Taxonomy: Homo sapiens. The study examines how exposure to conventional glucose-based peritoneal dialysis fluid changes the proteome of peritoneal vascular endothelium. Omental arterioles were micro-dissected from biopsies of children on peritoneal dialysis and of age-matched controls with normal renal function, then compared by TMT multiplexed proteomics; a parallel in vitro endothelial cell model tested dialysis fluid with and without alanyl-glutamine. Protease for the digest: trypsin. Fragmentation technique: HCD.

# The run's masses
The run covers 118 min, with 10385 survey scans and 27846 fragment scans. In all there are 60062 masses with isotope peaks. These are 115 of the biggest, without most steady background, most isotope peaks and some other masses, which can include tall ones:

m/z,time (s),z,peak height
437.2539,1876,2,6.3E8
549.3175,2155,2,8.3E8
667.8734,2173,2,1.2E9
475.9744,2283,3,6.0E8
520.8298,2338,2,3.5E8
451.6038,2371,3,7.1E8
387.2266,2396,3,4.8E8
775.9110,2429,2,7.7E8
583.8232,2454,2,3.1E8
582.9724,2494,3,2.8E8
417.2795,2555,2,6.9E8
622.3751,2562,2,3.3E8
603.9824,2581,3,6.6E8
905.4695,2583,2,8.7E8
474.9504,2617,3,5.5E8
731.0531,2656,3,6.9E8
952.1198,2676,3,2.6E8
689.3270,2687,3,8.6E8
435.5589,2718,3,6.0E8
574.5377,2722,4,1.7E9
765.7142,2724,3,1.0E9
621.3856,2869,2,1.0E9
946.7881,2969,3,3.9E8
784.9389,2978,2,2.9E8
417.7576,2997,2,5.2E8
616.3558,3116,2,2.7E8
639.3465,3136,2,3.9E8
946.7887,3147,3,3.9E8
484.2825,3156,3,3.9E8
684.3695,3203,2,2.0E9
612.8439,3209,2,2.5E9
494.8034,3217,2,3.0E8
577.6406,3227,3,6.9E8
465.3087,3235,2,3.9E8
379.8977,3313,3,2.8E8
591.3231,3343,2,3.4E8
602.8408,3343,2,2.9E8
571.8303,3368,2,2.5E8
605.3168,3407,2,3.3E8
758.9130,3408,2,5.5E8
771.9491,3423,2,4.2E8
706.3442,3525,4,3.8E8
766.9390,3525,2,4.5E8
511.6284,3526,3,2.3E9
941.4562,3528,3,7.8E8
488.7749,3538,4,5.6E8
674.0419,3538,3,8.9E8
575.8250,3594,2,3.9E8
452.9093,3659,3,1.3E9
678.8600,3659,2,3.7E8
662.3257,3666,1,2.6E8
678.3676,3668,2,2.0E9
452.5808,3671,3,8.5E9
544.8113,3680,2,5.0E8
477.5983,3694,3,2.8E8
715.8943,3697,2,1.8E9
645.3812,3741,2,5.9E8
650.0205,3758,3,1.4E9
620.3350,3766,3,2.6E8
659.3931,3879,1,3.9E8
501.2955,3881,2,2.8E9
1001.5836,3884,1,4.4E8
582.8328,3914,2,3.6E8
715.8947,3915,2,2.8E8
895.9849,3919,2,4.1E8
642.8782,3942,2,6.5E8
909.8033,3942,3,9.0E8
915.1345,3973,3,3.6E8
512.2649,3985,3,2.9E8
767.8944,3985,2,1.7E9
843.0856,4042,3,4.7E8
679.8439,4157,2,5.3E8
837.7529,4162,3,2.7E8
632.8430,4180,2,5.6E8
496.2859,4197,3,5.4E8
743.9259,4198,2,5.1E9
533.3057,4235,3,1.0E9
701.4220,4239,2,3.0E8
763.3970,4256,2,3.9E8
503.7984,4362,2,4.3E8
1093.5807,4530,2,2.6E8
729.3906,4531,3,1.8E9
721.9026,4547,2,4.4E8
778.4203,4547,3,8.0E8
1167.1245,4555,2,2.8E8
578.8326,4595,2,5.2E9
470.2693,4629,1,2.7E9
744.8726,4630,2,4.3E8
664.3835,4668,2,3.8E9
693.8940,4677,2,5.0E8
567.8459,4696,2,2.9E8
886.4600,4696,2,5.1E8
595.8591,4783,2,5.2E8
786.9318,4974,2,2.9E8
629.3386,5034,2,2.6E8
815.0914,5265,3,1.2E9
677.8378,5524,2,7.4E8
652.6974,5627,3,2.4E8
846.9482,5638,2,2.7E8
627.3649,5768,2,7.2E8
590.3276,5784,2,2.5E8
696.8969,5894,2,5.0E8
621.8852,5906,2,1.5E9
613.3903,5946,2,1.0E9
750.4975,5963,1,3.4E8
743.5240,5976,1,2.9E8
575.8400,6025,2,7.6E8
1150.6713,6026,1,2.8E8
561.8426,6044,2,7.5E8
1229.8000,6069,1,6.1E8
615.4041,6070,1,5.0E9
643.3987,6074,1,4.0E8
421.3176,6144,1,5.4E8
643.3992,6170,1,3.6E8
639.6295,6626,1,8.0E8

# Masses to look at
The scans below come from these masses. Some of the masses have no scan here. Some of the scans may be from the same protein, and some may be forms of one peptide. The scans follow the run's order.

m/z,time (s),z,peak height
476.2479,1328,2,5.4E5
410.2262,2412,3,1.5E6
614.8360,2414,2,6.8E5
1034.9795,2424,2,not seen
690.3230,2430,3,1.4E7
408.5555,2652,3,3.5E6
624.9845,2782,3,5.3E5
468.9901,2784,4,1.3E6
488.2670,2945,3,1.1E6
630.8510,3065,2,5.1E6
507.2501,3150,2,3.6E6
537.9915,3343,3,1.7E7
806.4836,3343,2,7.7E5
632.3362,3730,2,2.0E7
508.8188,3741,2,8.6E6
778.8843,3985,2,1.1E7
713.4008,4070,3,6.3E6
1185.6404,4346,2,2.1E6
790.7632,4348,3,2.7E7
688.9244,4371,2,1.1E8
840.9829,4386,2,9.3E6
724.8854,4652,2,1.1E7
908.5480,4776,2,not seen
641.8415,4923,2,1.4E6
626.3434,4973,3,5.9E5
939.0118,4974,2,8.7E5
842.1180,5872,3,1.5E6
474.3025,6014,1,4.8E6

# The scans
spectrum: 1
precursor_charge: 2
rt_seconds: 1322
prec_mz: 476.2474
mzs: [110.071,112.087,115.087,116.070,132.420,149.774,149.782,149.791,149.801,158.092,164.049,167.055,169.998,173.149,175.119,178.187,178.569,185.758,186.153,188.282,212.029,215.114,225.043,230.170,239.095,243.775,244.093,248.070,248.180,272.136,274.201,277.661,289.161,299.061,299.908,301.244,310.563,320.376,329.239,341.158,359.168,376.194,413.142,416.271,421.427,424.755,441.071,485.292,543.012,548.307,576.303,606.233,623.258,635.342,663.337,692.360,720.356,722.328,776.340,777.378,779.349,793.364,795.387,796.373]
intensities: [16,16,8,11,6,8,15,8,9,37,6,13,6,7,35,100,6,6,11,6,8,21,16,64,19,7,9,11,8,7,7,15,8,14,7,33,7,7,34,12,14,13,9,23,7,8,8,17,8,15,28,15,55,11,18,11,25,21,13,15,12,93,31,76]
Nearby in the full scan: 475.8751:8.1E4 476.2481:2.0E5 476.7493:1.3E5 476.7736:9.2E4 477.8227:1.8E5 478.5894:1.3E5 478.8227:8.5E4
ID: (tmt)-VSC(cam)SGGR - 98%
Ion assignments:
imm. R-NH3 112.087
y1-NH3 158.092
y1 175.119
y2-NH3 215.114
cleaved tag 230.170
y3-NH3 272.136
y3 289.161
a1 301.244
b1 329.239
y4-NH3 359.168
y4 376.194
b2 416.271
a3 548.307
b3 576.303
y6-NH3 606.233
y6 623.258
a4 635.342
b4 663.337
a5 692.360
b5 720.356
b6 777.378

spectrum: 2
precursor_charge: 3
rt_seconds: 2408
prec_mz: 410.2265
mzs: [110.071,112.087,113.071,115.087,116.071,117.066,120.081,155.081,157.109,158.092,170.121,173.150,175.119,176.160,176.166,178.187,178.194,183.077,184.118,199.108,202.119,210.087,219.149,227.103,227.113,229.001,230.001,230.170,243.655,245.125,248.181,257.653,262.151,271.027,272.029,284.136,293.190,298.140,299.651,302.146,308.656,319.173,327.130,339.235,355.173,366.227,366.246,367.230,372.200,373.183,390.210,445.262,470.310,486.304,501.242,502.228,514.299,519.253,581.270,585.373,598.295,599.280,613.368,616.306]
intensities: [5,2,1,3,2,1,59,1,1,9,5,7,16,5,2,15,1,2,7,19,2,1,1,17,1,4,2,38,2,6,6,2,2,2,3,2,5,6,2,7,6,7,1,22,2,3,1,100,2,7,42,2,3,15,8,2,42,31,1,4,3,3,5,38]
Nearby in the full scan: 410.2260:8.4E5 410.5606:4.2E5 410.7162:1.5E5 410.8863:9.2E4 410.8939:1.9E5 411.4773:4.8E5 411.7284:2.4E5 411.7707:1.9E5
ID: (tmt)-HFVPEAGSR - 99%
Ion assignments:
imm. H 110.071
imm. R-NH3 112.087
imm. F 120.081
y1-H2O 157.109
y1-NH3 158.092
y1 175.119
b1++ 184.118
int. PE-CO 199.108
int. PE 227.103
cleaved tag 230.170
y2-NH3 245.125
b2++ 257.653
y2 262.151
int. PEA 298.140
y6-H2O++ 299.651
y3-NH3 302.146
y6++ 308.656
y3 319.173
a1 339.235
b1 367.230
y4-H2O 372.200
y4-NH3 373.183
y4 390.210
a2 486.304
y5-H2O 501.242
y5-NH3 502.228
b2 514.299
y5 519.253
a3 585.373
y6-H2O 598.295
y6-NH3 599.280
b3 613.368
y6 616.306

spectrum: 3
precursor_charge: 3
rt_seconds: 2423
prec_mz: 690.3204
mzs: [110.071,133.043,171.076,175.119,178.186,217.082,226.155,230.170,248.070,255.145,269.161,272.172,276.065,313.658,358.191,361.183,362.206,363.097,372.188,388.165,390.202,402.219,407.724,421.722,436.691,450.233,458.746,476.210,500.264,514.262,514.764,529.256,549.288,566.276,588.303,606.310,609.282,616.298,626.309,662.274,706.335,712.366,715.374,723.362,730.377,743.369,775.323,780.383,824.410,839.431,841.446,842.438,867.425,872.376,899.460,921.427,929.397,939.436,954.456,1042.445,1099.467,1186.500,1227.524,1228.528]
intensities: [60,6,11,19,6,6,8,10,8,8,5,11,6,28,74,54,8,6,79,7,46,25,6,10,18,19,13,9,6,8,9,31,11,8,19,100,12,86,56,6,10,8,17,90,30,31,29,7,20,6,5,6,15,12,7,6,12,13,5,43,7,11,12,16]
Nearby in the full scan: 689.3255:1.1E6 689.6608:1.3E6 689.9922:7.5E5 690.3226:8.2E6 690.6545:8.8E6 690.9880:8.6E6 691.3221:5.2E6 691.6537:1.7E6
ID: (tmt)-GDFGHVGQP(ox)GPP(ox)GEDGER - 90%
Ion assignments:
imm. H 110.071
int. P(ox)G 171.076
y1 175.119
cleaved tag 230.170
y3 361.183
b5++ 372.188
y7++ 388.165
b2 402.219
b6++ 421.722
y8++ 436.691
b7++ 450.233
y4 476.210
b8++ 514.262
b8++ M+1 514.764
b3 549.288
b4-H2O 588.303
b4 606.310
y6 662.274
a5 715.374
b5 743.369
y7 775.323
b6 842.438
y8 872.376
b7 899.460
y9 929.397
y10 1042.445
y12 1227.524
y12 M+1 1228.528

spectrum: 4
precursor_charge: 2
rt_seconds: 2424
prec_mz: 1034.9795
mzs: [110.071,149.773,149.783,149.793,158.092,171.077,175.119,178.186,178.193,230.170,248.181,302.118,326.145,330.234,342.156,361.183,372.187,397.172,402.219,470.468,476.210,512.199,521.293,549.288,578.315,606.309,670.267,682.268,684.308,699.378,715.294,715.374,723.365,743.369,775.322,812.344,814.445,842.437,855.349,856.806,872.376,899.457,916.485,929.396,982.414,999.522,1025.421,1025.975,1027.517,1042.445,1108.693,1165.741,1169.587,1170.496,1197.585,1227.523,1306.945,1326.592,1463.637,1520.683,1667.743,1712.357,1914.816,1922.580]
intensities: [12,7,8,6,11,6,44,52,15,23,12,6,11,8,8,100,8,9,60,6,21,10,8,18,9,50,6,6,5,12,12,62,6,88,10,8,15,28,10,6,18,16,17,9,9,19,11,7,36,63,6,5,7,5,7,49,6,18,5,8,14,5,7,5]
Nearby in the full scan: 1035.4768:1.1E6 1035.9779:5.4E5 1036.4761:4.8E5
Same neutral mass as scan 3, at another charge and at about the same time. The peaks in common include scan 3's y1, y3, y4, y7, y8, y9, y10 and y12.
ID: (tmt)-GDFGHVGQP(ox)GPP(ox)GEDGER - 75%
Ion assignments:
imm. H 110.071
y1-NH3 158.092
int. P(ox)G 171.077
y1 175.119
cleaved tag 230.170
int. FGH 342.156
y3 361.183
int. PP(ox)GE 397.172
b2 402.219
y4 476.210
int. PP(ox)GED 512.199
a3 521.293
b3 549.288
a4 578.315
b4 606.309
a5 715.374
b5 743.369
y7 775.322
a6 814.445
b6 842.437
y8-NH3 855.349
y8 872.376
b7 899.457
y9 929.396
a8 999.522
y10-NH3 1025.421
p-H2O++ 1025.975
b8 1027.517
y10 1042.445
a10 1169.587
y11 1170.496
b10 1197.585
y12 1227.523
y13 1326.592
y15 1520.683
y16 1667.743

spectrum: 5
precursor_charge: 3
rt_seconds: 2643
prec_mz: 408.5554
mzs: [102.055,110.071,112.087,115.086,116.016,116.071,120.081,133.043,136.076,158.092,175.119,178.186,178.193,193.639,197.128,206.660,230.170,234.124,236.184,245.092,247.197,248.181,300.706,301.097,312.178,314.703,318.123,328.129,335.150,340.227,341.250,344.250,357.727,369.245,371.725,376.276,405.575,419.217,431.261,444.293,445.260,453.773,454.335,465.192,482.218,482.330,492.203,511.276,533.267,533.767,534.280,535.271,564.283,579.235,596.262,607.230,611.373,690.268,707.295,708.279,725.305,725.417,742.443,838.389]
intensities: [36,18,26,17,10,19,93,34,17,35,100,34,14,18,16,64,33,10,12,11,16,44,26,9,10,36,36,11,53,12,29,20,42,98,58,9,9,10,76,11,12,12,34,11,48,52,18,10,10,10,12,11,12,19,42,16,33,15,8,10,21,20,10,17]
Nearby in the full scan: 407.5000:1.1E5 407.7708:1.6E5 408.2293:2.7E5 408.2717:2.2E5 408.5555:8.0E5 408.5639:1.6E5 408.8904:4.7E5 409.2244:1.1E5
ID: (tmt)-RLENFC(cam)R - 99%
Ion assignments:
imm. E 102.055
imm. R-NH3 112.087
imm. F 120.081
imm. C(cam) 133.043
y1-NH3 158.092
y1 175.119
b1++ 193.639
cleaved tag 230.170
b3++ 314.703
y2-NH3 318.123
y2 335.150
b4++ 371.725
b5++ 445.260
y3-NH3 465.192
y3 482.218
b2-NH3 482.330
y4-NH3 579.235
y4 596.262
b3-NH3 611.373
y5-H2O 707.295
y5-NH3 708.279
y5 725.305
b4-NH3 725.417
b4 742.443
y6 838.389

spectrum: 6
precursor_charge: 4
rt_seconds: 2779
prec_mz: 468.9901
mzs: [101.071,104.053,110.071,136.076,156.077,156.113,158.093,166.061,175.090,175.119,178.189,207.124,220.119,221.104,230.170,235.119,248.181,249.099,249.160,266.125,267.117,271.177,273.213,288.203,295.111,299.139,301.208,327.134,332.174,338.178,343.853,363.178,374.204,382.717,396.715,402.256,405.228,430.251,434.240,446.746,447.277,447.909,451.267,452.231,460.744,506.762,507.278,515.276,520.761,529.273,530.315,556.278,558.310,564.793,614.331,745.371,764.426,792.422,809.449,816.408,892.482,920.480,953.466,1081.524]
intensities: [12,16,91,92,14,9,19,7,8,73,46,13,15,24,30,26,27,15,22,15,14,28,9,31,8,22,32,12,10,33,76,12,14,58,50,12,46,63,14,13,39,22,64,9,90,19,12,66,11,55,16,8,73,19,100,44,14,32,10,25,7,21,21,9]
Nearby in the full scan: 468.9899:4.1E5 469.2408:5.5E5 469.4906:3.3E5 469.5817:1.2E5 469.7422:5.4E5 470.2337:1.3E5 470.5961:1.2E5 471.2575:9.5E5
ID: (tmt)-AEQPHQHAMYYLR - 99%
Ion assignments:
imm. Q 101.071
imm. M 104.053
imm. H 110.071
imm. Y 136.076
y1-NH3 158.093
y1 175.119
int. PH-CO 207.124
cleaved tag 230.170
int. PH 235.119
int. HQ 266.125
int. MY-CO 267.117
y2-NH3 271.177
a1 273.213
y2 288.203
int. MY 295.111
int. YY-CO 299.139
b1 301.208
int. YY 327.134
int. QPH 363.178
b5++ 396.715
a2 402.256
b2 430.251
y3-NH3 434.240
y3 451.267
b6-NH3++ 452.231
b6++ 460.744
b7-NH3++ 520.761
b7++ 529.273
a3 530.315
b8-NH3++ 556.278
b3 558.310
b8++ 564.793
y4 614.331
y5 745.371
a5 764.426
b5 792.422
y6 816.408
a6 892.482
b6 920.480
y7 953.466
y8 1081.524

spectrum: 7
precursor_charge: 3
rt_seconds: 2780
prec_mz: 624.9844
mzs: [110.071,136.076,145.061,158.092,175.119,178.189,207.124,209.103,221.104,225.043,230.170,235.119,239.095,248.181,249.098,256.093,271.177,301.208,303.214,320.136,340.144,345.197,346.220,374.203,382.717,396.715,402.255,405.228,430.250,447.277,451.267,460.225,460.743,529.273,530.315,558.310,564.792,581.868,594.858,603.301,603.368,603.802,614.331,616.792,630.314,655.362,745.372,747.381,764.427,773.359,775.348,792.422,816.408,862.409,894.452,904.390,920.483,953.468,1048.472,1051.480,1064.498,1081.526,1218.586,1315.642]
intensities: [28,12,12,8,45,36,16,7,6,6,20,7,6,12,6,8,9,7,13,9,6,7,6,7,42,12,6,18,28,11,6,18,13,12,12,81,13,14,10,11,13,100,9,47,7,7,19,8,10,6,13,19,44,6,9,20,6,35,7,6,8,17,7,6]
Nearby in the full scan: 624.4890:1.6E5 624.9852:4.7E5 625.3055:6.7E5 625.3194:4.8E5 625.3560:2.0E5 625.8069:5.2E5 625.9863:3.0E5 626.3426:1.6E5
The same neutral mass as scan 6, in a different charge state and at about the same time. The peaks in common include that scan's b8++, y1, y3, y4, y5, y6, y7 and y8.
ID: (tmt)-AEQPHQHAMYYLR - 99%
Ion assignments:
imm. H 110.071
imm. Y 136.076
y1-NH3 158.092
y1 175.119
int. PH-CO 207.124
int. HA 209.103
cleaved tag 230.170
int. PH 235.119
y2-NH3 271.177
b1 301.208
int. HAM 340.144
b5++ 396.715
a2 402.255
b2 430.250
y3 451.267
b6++ 460.743
b7++ 529.273
a3 530.315
b3 558.310
b8++ 564.792
y4 614.331
b9++ 630.314
b4 655.362
y5 745.372
a5 764.427
b5 792.422
y6 816.408
b6 920.483
y7 953.468
y8-NH3 1064.498
y8 1081.526
y9 1218.586
y10 1315.642

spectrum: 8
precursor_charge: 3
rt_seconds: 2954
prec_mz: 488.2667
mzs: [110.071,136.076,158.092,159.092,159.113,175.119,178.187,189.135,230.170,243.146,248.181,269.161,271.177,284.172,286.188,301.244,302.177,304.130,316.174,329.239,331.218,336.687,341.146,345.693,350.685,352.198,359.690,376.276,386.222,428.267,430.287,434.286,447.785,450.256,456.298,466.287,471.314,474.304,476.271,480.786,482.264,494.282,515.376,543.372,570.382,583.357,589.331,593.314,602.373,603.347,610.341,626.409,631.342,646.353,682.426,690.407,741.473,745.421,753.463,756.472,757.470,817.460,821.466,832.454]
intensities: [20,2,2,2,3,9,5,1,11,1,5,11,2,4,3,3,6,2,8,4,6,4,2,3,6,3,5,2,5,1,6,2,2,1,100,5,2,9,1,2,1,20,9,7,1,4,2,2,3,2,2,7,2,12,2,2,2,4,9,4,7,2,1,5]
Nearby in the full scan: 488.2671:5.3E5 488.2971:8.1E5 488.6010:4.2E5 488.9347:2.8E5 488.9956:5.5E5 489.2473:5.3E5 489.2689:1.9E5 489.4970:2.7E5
ID: (tmt)-TYHSVGDSVLR - 99%
Ion assignments:
imm. H 110.071
imm. Y 136.076
y1-NH3 158.092
y1 175.119
cleaved tag 230.170
y2-NH3 271.177
b3++ 316.174
b1 331.218
b4-H2O++ 350.685
b4++ 359.690
y4-H2O 456.298
a2 466.287
y4 474.304
b2-H2O 476.271
p-H2O+++ 482.264
b2 494.282
y5 589.331
a3 603.347
b3 631.342
y6 646.353
y7 745.421
y8 832.454

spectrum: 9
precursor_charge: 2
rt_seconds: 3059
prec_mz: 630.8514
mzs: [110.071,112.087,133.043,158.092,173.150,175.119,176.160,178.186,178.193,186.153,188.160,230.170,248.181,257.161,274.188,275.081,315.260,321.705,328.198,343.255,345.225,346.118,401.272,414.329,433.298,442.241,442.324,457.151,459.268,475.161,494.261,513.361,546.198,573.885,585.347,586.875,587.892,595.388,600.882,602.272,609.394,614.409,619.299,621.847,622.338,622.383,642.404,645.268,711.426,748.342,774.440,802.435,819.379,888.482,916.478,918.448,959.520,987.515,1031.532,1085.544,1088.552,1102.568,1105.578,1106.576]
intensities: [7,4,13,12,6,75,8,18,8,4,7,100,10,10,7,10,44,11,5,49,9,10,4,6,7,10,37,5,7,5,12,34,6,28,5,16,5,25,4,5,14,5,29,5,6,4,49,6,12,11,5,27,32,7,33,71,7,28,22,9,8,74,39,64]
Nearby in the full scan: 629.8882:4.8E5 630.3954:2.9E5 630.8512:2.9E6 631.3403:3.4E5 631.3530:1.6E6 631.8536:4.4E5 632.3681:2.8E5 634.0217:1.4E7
ID: (tmt)-IVAEC(cam)NAVR - 99%
Ion assignments:
imm. R-NH3 112.087
imm. C(cam) 133.043
y1-NH3 158.092
y1 175.119
cleaved tag 230.170
y2-NH3 257.161
y2 274.188
int. C(cam)N 275.081
a1 315.260
y3-NH3 328.198
b1 343.255
y3 345.225
int. C(cam)NA 346.118
a2 414.329
y4-NH3 442.241
b2 442.324
y4 459.268
int. AEC(cam)N 475.161
b3 513.361
y5-NH3 602.272
a4 614.409
y5 619.299
p-H2O++ 621.847
p-NH3++ 622.338
b4 642.404
y6 748.342
a5 774.440
b5 802.435
y7 819.379
a6 888.482
b6 916.478
y8 918.448
a7 959.520
b7 987.515

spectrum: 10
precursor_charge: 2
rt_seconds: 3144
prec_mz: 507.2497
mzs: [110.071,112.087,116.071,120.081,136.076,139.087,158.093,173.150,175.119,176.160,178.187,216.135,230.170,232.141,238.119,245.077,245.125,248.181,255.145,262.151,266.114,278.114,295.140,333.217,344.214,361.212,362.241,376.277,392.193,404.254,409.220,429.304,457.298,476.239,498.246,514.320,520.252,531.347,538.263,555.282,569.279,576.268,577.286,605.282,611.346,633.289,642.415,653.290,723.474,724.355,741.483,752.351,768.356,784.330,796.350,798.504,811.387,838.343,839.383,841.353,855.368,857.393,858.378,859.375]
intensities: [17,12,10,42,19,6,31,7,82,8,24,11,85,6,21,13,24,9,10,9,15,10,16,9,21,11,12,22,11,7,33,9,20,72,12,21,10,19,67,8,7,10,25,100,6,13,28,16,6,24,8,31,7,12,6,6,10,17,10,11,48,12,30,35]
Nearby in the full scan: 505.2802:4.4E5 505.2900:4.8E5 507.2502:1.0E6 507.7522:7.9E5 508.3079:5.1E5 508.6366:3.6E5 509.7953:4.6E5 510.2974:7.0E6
ID: unknown

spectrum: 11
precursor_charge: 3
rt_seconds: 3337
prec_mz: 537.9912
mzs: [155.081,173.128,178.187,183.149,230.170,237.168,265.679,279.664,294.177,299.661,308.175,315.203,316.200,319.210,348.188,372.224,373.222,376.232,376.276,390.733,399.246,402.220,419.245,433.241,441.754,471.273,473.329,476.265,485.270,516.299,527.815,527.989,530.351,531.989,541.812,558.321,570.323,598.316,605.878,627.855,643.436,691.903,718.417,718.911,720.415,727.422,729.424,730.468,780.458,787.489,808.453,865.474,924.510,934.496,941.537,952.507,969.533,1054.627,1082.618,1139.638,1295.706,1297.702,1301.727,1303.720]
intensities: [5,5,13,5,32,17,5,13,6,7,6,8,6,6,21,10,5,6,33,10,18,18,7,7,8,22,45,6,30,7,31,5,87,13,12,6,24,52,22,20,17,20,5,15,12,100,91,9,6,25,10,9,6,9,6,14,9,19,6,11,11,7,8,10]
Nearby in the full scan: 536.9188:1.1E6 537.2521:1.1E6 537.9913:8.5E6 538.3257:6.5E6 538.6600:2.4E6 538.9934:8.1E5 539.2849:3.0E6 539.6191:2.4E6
ID: (tmt)-GDRGPIGSIGPK(tmt) - 99%
Ion assignments:
int. GP 155.081
cleaved tag 230.170
y2++ 237.168
y3++ 265.679
b3++ 279.664
b4-NH3++ 299.661
b4++ 308.175
b5-NH3++ 348.188
y1 376.276
b2 402.220
b7-NH3++ 433.241
b7++ 441.754
y2 473.329
b8-H2O++ 476.265
b8++ 485.270
y3 530.351
p-H2O+++ 531.989
b9++ 541.812
b3 558.321
b10++ 570.323
b4-NH3 598.316
y10++ 605.878
y4 643.436
y5 730.468
y6 787.489
b6-NH3 808.453
b7-NH3 865.474
a8 941.537
b8-NH3 952.507
b8 969.533
a9 1054.627
b9 1082.618
b10 1139.638

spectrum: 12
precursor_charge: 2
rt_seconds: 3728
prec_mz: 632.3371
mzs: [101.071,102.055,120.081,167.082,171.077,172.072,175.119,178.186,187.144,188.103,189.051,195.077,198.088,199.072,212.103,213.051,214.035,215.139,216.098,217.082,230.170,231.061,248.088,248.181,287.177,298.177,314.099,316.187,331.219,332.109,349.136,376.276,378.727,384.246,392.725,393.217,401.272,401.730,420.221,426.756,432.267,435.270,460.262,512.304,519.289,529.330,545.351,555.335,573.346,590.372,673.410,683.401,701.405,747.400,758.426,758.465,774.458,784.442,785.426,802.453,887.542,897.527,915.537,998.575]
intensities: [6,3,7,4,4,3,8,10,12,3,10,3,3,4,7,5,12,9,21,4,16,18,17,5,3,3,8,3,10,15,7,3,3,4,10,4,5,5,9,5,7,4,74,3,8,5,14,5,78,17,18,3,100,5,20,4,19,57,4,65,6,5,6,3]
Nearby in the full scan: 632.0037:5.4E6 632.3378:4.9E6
ID: (tmt)-TELQTITND - 99%
Ion assignments:
imm. Q 101.071
imm. E 102.055
int. TI-CO 187.144
int. TN-CO 188.103
int. TN-H2O 198.088
int. TI 215.139
int. TN 216.098
cleaved tag 230.170
y2-NH3 231.061
y2 248.088
int. TIT-H2O 298.177
int. TIT 316.187
b1 331.219
y3-NH3 332.109
y3 349.136
a2 432.267
b2 460.262
a3 545.351
b3-H2O 555.335
b3 573.346
a4 673.410
b4-H2O 683.401
b4 701.405
a5 774.458
b5-H2O 784.442
b5-NH3 785.426
b5 802.453
a6 887.542
b6-H2O 897.527
b6 915.537
b7-H2O 998.575

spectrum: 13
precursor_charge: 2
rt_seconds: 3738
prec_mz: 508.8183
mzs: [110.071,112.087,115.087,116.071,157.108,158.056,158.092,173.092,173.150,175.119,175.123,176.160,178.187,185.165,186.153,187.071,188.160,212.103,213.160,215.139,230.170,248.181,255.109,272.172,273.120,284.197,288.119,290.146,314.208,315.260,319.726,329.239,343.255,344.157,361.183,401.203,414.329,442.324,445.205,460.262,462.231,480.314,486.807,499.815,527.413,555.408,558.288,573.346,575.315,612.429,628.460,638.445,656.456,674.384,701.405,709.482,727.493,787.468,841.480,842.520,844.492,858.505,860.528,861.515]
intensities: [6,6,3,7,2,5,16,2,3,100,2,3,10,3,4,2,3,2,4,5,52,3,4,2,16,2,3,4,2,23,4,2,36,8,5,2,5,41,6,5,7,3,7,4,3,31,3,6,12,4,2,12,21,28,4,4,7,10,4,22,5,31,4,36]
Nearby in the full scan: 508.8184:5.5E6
ID: (tmt)-IVLTADR - 99%
Ion assignments:
imm. R-NH3 112.087
y1-H2O 157.108
y1-NH3 158.092
int. TA 173.092
y1 175.119
int. VL-CO 185.165
int. AD 187.071
int. VL 213.160
int. LT 215.139
cleaved tag 230.170
y2-NH3 273.120
int. TAD 288.119
y2 290.146
int. VLT 314.208
a1 315.260
b1 343.255
y3-NH3 344.157
y3 361.183
int. LTAD 401.203
a2 414.329
b2 442.324
y4-NH3 445.205
y4 462.231
p-H2O++ 499.815
a3 527.413
b3 555.408
y5-NH3 558.288
y5 575.315
a4 628.460
b4-H2O 638.445
b4 656.456
y6 674.384
b5-H2O 709.482
b5 727.493
b6 842.520

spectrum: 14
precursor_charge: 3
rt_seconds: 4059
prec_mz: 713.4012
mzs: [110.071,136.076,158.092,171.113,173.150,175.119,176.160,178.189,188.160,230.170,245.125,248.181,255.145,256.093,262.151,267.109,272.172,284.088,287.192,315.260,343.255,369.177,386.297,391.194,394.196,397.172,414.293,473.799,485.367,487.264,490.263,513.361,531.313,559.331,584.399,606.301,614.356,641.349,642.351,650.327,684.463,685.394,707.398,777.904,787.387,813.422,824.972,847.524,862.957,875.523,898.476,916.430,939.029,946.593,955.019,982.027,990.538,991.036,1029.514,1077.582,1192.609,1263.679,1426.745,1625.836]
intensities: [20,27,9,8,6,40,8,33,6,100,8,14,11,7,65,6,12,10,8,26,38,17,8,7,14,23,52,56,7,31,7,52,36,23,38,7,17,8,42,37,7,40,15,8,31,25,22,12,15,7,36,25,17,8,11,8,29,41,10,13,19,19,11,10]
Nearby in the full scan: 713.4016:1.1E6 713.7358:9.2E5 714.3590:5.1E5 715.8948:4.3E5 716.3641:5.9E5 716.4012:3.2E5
ID: (tmt)-IAVAQYSDDVK(tmt)VESR - 99%
Ion assignments:
imm. Y 136.076
y1-NH3 158.092
int. AV 171.113
y1 175.119
cleaved tag 230.170
y2-NH3 245.125
y2 262.151
a1 315.260
b1 343.255
a2 386.297
y3 391.194
b2 414.293
y6++ 473.799
a3 485.367
y4 490.263
b3 513.361
y7++ 531.313
b4 584.399
p-H2O+++ 707.398
y11++ 777.904
y12++ 813.422
b11++ 824.972
y5 847.524
y13++ 862.957
b6 875.523
y14++ 898.476
b13++ 939.029
y6 946.593
b8 1077.582
b9 1192.609
y9 1263.679
y10 1426.745
y12 1625.836

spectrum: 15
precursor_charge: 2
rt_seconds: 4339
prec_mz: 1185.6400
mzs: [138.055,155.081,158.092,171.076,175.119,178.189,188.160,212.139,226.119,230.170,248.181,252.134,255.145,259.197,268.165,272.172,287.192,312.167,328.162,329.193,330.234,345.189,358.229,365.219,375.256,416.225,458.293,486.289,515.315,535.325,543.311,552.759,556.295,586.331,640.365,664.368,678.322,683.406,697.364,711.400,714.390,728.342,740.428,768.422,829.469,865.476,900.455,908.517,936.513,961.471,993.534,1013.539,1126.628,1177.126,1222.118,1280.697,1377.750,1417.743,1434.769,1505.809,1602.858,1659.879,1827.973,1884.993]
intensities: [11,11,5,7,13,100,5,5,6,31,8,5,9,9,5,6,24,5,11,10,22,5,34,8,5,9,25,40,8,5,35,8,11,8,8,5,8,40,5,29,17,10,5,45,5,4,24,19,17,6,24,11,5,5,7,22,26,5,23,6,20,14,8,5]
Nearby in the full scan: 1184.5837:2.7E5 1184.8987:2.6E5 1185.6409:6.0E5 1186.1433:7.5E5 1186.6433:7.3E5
ID: (tmt)-GAQGPAGPAGPPGLIGEQGISGPR - 99%
Ion assignments:
int. GP 155.081
y1-NH3 158.092
y1 175.119
int. GPA 226.119
cleaved tag 230.170
int. GPP 252.134
y2-NH3 255.145
a1 259.197
int. PGL 268.165
y2 272.172
b1 287.192
y3-NH3 312.167
y3 329.193
a2 330.234
b2 358.229
int. PPGL 365.219
y4 416.225
a3 458.293
b3 486.289
a4 515.315
int. PPGLIG 535.325
b4 543.311
y6 586.331
b5 640.365
a6 683.406
y7-NH3 697.364
b6 711.400
y7 714.390
a7 740.428
b7 768.422
b8 865.476
y9 900.455
a9 908.517
b9 936.513
b10 993.534
y10 1013.539
y11 1126.628
p-NH3++ 1177.126
y13 1280.697
y14 1377.750
y15-NH3 1417.743
y15 1434.769
y16 1505.809
y17 1602.858
y18 1659.879
y20 1827.973
y21 1884.993

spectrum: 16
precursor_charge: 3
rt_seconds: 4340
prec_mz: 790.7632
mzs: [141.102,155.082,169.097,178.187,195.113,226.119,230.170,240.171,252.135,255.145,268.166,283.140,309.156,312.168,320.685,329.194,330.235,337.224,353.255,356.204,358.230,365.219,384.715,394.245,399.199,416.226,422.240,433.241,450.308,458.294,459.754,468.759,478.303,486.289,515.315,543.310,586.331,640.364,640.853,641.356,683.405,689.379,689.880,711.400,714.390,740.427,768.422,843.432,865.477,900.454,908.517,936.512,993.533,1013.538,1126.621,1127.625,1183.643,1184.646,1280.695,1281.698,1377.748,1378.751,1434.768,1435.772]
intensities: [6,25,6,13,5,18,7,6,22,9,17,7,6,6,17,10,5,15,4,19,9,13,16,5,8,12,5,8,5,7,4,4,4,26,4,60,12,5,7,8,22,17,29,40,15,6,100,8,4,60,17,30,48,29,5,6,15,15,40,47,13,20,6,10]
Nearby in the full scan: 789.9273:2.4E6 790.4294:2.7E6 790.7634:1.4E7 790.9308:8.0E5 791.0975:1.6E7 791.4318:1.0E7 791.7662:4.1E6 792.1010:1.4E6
Same neutral mass as scan 15, at another charge and at about the same time. Recurring here: scan 15's y6, y7, y9, y10, y11, y13, y14 and y15.
ID: (tmt)-GAQGPAGPAGPPGLIGEQGISGPR - 99%
Ion assignments:
int. PA-CO 141.102
int. GP 155.082
int. PA 169.097
int. PP 195.113
int. GPA 226.119
cleaved tag 230.170
int. GPP 252.135
y2-NH3 255.145
int. PGL 268.166
int. QGP 283.140
int. GPPG 309.156
y3-NH3 312.168
y3 329.194
a2 330.235
b2 358.230
int. PPGL 365.219
y4-NH3 399.199
y4 416.226
a3 458.294
int. PPGLI 478.303
b3 486.289
a4 515.315
b4 543.310
y6 586.331
b5 640.364
y13++ 640.853
y13++ M+1 641.356
a6 683.405
y14++ 689.379
b6 711.400
y7 714.390
a7 740.427
b7 768.422
y8 843.432
b8 865.477
y9 900.454
a9 908.517
b9 936.512
b10 993.533
y10 1013.538
y11 1126.621
y11 M+1 1127.625
y12 1183.643
y12 M+1 1184.646
y13 1280.695
y13 M+1 1281.698
y14 1377.748
y14 M+1 1378.751
y15 1434.768
y15 M+1 1435.772

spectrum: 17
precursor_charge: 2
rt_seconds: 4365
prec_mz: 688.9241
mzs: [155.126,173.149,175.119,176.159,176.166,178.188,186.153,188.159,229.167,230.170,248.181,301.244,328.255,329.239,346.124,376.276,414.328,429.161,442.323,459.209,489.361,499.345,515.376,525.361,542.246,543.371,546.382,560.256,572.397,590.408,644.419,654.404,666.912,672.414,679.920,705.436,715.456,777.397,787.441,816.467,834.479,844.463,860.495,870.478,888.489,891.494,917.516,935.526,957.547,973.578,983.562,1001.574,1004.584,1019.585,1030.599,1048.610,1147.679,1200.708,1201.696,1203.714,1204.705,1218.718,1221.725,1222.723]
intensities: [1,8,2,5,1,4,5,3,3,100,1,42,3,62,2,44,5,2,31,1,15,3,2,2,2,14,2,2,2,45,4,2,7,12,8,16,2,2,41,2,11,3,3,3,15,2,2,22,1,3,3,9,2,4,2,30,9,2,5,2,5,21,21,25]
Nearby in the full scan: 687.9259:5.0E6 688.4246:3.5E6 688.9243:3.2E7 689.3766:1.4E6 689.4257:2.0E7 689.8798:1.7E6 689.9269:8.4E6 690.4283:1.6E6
ID: (tmt)-VLTEDTLK(tmt) - 99%
Ion assignments:
cleaved tag 230.170
a1 301.244
b1 329.239
int. TED 346.124
y1 376.276
a2 414.328
b2 442.323
int. LTED 459.209
y2 489.361
a3 515.376
b3-H2O 525.361
b3 543.371
y3-H2O 572.397
y3 590.408
a4 644.419
b4-H2O 654.404
b4 672.414
p-H2O++ 679.920
y4 705.436
b5 787.441
y5-H2O 816.467
y5 834.479
a6 860.495
b6-H2O 870.478
b6 888.489
y6-H2O 917.516
y6 935.526
a7 973.578
b7-H2O 983.562
b7 1001.574
y7-H2O 1030.599
y7 1048.610

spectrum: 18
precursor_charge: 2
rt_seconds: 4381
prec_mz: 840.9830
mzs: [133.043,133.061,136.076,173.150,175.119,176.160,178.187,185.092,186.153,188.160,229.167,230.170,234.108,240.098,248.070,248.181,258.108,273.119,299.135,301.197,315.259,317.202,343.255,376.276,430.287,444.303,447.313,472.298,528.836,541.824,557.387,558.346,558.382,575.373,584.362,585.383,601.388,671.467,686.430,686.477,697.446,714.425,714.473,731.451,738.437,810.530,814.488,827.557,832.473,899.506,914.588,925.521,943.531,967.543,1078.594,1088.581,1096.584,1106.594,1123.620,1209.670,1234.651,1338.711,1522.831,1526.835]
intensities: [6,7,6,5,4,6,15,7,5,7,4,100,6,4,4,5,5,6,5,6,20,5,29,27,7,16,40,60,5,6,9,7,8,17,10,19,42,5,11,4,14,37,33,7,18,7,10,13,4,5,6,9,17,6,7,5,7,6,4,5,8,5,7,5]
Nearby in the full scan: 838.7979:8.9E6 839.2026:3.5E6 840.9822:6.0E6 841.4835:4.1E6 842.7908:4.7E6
ID: (tmt)-LELEQTYQAK(tmt) - 99%
Ion assignments:
imm. Y 136.076
cleaved tag 230.170
int. EQ-H2O 240.098
int. EQ 258.108
a1 315.259
b1 343.255
y1 376.276
y2-NH3 430.287
a2 444.303
y2 447.313
b2 472.298
a3 557.387
y3-NH3 558.346
y3 575.373
b3 585.383
a4 686.430
b4 714.425
y4 738.437
p-NH3++ 832.473
b6-H2O 925.521
b6 943.531
y6 967.543
a7 1078.594
b7-H2O 1088.581
y7 1096.584
b7 1106.594
y8 1209.670
b8 1234.651
y9 1338.711

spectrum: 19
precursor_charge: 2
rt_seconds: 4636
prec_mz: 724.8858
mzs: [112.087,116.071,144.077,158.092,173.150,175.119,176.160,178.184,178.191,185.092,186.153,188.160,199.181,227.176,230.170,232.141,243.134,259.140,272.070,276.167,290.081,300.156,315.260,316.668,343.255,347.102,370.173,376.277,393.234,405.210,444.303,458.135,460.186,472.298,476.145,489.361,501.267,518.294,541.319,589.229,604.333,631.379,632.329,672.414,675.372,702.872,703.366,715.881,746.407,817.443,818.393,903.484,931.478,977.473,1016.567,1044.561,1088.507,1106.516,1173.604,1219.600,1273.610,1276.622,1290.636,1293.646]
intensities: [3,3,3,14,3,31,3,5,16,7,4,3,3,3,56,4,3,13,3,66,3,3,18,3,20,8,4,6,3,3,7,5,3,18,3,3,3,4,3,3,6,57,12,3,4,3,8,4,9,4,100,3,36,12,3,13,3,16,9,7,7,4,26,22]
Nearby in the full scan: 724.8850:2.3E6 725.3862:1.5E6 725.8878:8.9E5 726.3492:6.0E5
ID: (tmt)-LEC(cam)ADLLETR - 99%
Ion assignments:
imm. R-NH3 112.087
y1-NH3 158.092
y1 175.119
int. LL-CO 199.181
int. LL 227.176
cleaved tag 230.170
int. LE 243.134
y2-NH3 259.140
int. EC(cam)-H2O 272.070
y2 276.167
int. EC(cam) 290.081
int. ADL 300.156
a1 315.260
b1 343.255
int. C(cam)AD 347.102
y3 405.210
a2 444.303
int. C(cam)ADL 460.186
b2 472.298
int. EC(cam)AD 476.145
y4-NH3 501.267
y4 518.294
a3 604.333
y5 631.379
b3 632.329
a4 675.372
b4 703.366
p-H2O++ 715.881
y6 746.407
y7 817.443
b5 818.393
a6 903.484
b6 931.478
y8 977.473
a7 1016.567
b7 1044.561
y9-H2O 1088.507
y9 1106.516
b8 1173.604

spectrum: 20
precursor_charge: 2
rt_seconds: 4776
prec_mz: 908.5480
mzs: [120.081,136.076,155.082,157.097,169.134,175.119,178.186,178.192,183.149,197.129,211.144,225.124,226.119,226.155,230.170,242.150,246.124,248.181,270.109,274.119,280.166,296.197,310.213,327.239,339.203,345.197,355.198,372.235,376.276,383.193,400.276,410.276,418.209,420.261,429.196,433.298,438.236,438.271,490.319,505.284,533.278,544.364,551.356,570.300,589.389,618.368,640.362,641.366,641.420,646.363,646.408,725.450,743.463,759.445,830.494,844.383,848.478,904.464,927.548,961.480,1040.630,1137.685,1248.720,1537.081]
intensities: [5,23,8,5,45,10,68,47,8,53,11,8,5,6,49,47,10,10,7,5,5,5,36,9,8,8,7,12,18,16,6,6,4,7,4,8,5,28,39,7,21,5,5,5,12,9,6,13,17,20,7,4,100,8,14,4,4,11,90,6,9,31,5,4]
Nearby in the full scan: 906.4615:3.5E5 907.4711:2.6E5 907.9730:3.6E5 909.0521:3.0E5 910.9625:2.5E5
ID: LQPVLQPLPSPGVGGK(tmt) - 99%
Ion assignments:
int. PG 155.082
int. GV 157.097
int. PV-CO 169.134
int. PL-CO 183.149
int. PV 197.129
int. PL 211.144
b2-NH3 225.124
int. QP 226.119
cleaved tag 230.170
b2 242.150
int. PVL 310.213
b3 339.203
y1 376.276
a4 410.276
b4-H2O 420.261
y2 433.298
int. PSPGV 438.236
b4 438.271
y3 490.319
b5 551.356
y4 589.389
y5 646.408
y6 743.463
b7-NH3 759.445
y7 830.494
y8 927.548
y9 1040.630
y10 1137.685
y11-NH3 1248.720

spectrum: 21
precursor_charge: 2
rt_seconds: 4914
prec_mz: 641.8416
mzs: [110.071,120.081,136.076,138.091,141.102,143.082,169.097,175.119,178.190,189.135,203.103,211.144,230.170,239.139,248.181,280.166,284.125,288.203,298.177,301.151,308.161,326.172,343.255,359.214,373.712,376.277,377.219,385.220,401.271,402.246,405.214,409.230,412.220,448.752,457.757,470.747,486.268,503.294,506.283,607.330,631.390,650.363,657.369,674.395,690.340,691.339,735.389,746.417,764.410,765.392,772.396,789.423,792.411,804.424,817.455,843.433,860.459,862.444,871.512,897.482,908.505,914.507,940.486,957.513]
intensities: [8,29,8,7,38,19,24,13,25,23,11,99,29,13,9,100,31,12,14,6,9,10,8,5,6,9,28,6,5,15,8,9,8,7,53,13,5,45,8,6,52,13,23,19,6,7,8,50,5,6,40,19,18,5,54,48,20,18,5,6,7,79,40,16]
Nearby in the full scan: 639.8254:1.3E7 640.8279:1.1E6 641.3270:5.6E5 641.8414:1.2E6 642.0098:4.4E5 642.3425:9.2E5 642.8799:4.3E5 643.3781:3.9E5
ID: unidentified

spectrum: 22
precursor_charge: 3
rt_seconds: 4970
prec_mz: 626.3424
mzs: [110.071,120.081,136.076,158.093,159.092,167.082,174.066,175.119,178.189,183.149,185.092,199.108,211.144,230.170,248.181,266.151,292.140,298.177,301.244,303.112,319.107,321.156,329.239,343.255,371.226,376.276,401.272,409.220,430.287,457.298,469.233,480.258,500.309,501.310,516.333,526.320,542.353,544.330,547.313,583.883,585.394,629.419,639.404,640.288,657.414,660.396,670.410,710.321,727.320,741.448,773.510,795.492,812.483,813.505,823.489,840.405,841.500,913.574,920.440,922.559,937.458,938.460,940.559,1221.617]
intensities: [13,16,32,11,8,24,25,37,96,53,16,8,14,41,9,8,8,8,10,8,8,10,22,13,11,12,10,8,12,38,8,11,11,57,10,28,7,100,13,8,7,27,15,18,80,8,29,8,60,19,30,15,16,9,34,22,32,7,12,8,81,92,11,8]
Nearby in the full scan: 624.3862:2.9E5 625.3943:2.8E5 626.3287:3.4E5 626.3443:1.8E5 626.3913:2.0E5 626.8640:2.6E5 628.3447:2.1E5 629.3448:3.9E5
ID: (tmt)-VQSLPSVPLSC(cam)AAYR - 99%
Ion assignments:
imm. Y 136.076
y1-NH3 158.093
int. PS-H2O 167.082
y1 175.119
int. LP-CO 183.149
int. PS 185.092
int. LP 211.144
cleaved tag 230.170
int. SLP 298.177
a1 301.244
int. C(cam)AA 303.112
int. SC(cam)A 319.107
y2-NH3 321.156
b1 329.239
y3 409.220
b2 457.298
y8++ 469.233
y4 480.258
a3 516.333
b3-H2O 526.320
b3 544.330
a4 629.419
b4-H2O 639.404
y5 640.288
b4 657.414
y6 727.320
a6 813.505
b6-H2O 823.489
y7 840.405
b6 841.500
b7-H2O 922.559
y8 937.458
y8 M+1 938.460
b7 940.559

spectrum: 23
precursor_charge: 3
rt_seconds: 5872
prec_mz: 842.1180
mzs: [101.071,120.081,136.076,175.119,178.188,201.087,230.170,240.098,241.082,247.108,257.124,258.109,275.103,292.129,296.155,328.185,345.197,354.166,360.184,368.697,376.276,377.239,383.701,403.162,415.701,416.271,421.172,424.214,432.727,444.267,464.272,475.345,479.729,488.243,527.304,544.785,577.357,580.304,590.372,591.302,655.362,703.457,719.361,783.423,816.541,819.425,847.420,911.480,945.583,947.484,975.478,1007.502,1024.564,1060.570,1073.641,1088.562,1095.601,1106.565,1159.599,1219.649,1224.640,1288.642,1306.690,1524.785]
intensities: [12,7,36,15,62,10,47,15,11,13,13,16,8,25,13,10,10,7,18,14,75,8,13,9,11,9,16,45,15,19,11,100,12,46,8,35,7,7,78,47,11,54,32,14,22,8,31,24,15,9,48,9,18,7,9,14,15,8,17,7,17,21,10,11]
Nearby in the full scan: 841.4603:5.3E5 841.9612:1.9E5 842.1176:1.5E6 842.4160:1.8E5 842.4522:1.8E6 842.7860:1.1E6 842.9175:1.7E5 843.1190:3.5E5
ID: (tmt)-DVM(ox)QQQLAEYQELLDVK(tmt) - 99%
Ion assignments:
imm. Q 101.071
imm. Y 136.076
int. AE 201.087
cleaved tag 230.170
int. QE-H2O 240.098
int. QQ 257.124
int. QE 258.109
int. YQ 292.129
int. LDV 328.185
b1 345.197
y1 376.276
int. EYQ-H2O 403.162
a2 416.271
int. EYQ 421.172
b2 444.267
y2 475.345
b3-CH4SO 527.304
y3 590.372
b3 591.302
b4-CH4SO 655.362
y4 703.457
b4 719.361
b5-CH4SO 783.423
y5 816.541
a5 819.425
b5 847.420
b6-CH4SO 911.480
y6 945.583
a6 947.484
b6 975.478
b7-CH4SO 1024.564
a7 1060.570
y7 1073.641
b7 1088.562
b8-CH4SO 1095.601
b8 1159.599
b9-CH4SO 1224.640
b9 1288.642

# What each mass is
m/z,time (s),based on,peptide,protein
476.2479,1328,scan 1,(tmt)-VSC(cam)SGGR,COL6A3
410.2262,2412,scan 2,(tmt)-HFVPEAGSR,COL6A3
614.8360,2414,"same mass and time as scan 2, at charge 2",(tmt)-HFVPEAGSR,COL6A3
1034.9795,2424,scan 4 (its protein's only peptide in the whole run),(tmt)-GDFGHVGQP(ox)GPP(ox)GEDGER (uncertain),"COL5A3, if the peptide is right (rests on one peptide)"
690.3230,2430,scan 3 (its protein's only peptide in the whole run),(tmt)-GDFGHVGQP(ox)GPP(ox)GEDGER,COL5A3 (rests on one peptide)
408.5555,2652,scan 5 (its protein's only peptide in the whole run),(tmt)-RLENFC(cam)R,FARP1 (rests on one peptide)
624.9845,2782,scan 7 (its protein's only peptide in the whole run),(tmt)-AEQPHQHAMYYLR,IDE (rests on one peptide)
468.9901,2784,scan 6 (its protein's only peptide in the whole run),(tmt)-AEQPHQHAMYYLR,IDE (rests on one peptide)
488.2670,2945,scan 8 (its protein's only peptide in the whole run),(tmt)-TYHSVGDSVLR,IGF2R (rests on one peptide)
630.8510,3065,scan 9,(tmt)-IVAEC(cam)NAVR,CTNNA1 (or a close relative)
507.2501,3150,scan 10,unassigned,-
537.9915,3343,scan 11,(tmt)-GDRGPIGSIGPK(tmt),COL6A3
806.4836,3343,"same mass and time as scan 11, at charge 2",(tmt)-GDRGPIGSIGPK(tmt),COL6A3
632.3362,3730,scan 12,(tmt)-TELQTITND,COL6A3
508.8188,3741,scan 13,(tmt)-IVLTADR,COL6A3
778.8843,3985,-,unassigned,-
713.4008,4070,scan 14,(tmt)-IAVAQYSDDVK(tmt)VESR,COL6A3
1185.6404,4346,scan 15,(tmt)-GAQGPAGPAGPPGLIGEQGISGPR,COL6A3
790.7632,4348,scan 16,(tmt)-GAQGPAGPAGPPGLIGEQGISGPR,COL6A3
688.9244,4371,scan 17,(tmt)-VLTEDTLK(tmt),COL6A3
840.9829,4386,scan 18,(tmt)-LELEQTYQAK(tmt),LMNB2
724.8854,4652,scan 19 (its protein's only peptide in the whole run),(tmt)-LEC(cam)ADLLETR,DARS2 (rests on one peptide)
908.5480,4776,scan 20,LQPVLQPLPSPGVGGK(tmt),COL6A3
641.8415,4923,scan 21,unassigned,-
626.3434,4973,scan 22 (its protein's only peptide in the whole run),(tmt)-VQSLPSVPLSC(cam)AAYR,PNPLA2 (rests on one peptide)
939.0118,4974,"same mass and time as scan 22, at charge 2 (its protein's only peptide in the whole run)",(tmt)-VQSLPSVPLSC(cam)AAYR,PNPLA2 (rests on one peptide)
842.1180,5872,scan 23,(tmt)-DVM(ox)QQQLAEYQELLDVK(tmt),LMNB2
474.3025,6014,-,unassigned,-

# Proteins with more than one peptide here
- Scans 1, 2, 11, 12, 13, 14, 15, 16, 17 and 20: 9 peptides of Collagen alpha-3(VI) chain (COL6A3, P12111). These scans cover residues 875-889, 1137-1143, 1216-1231, 1581-1589, 1730-1738, 1875-1881, 1924-1931, 2041-2052 and 2228-2251 of its 3177 residues.
- Scans 18 and 23: 2 peptides of Lamin-B2 (LMNB2, Q03252). These scans cover residues 276-285 and 365-381 of its 620 residues.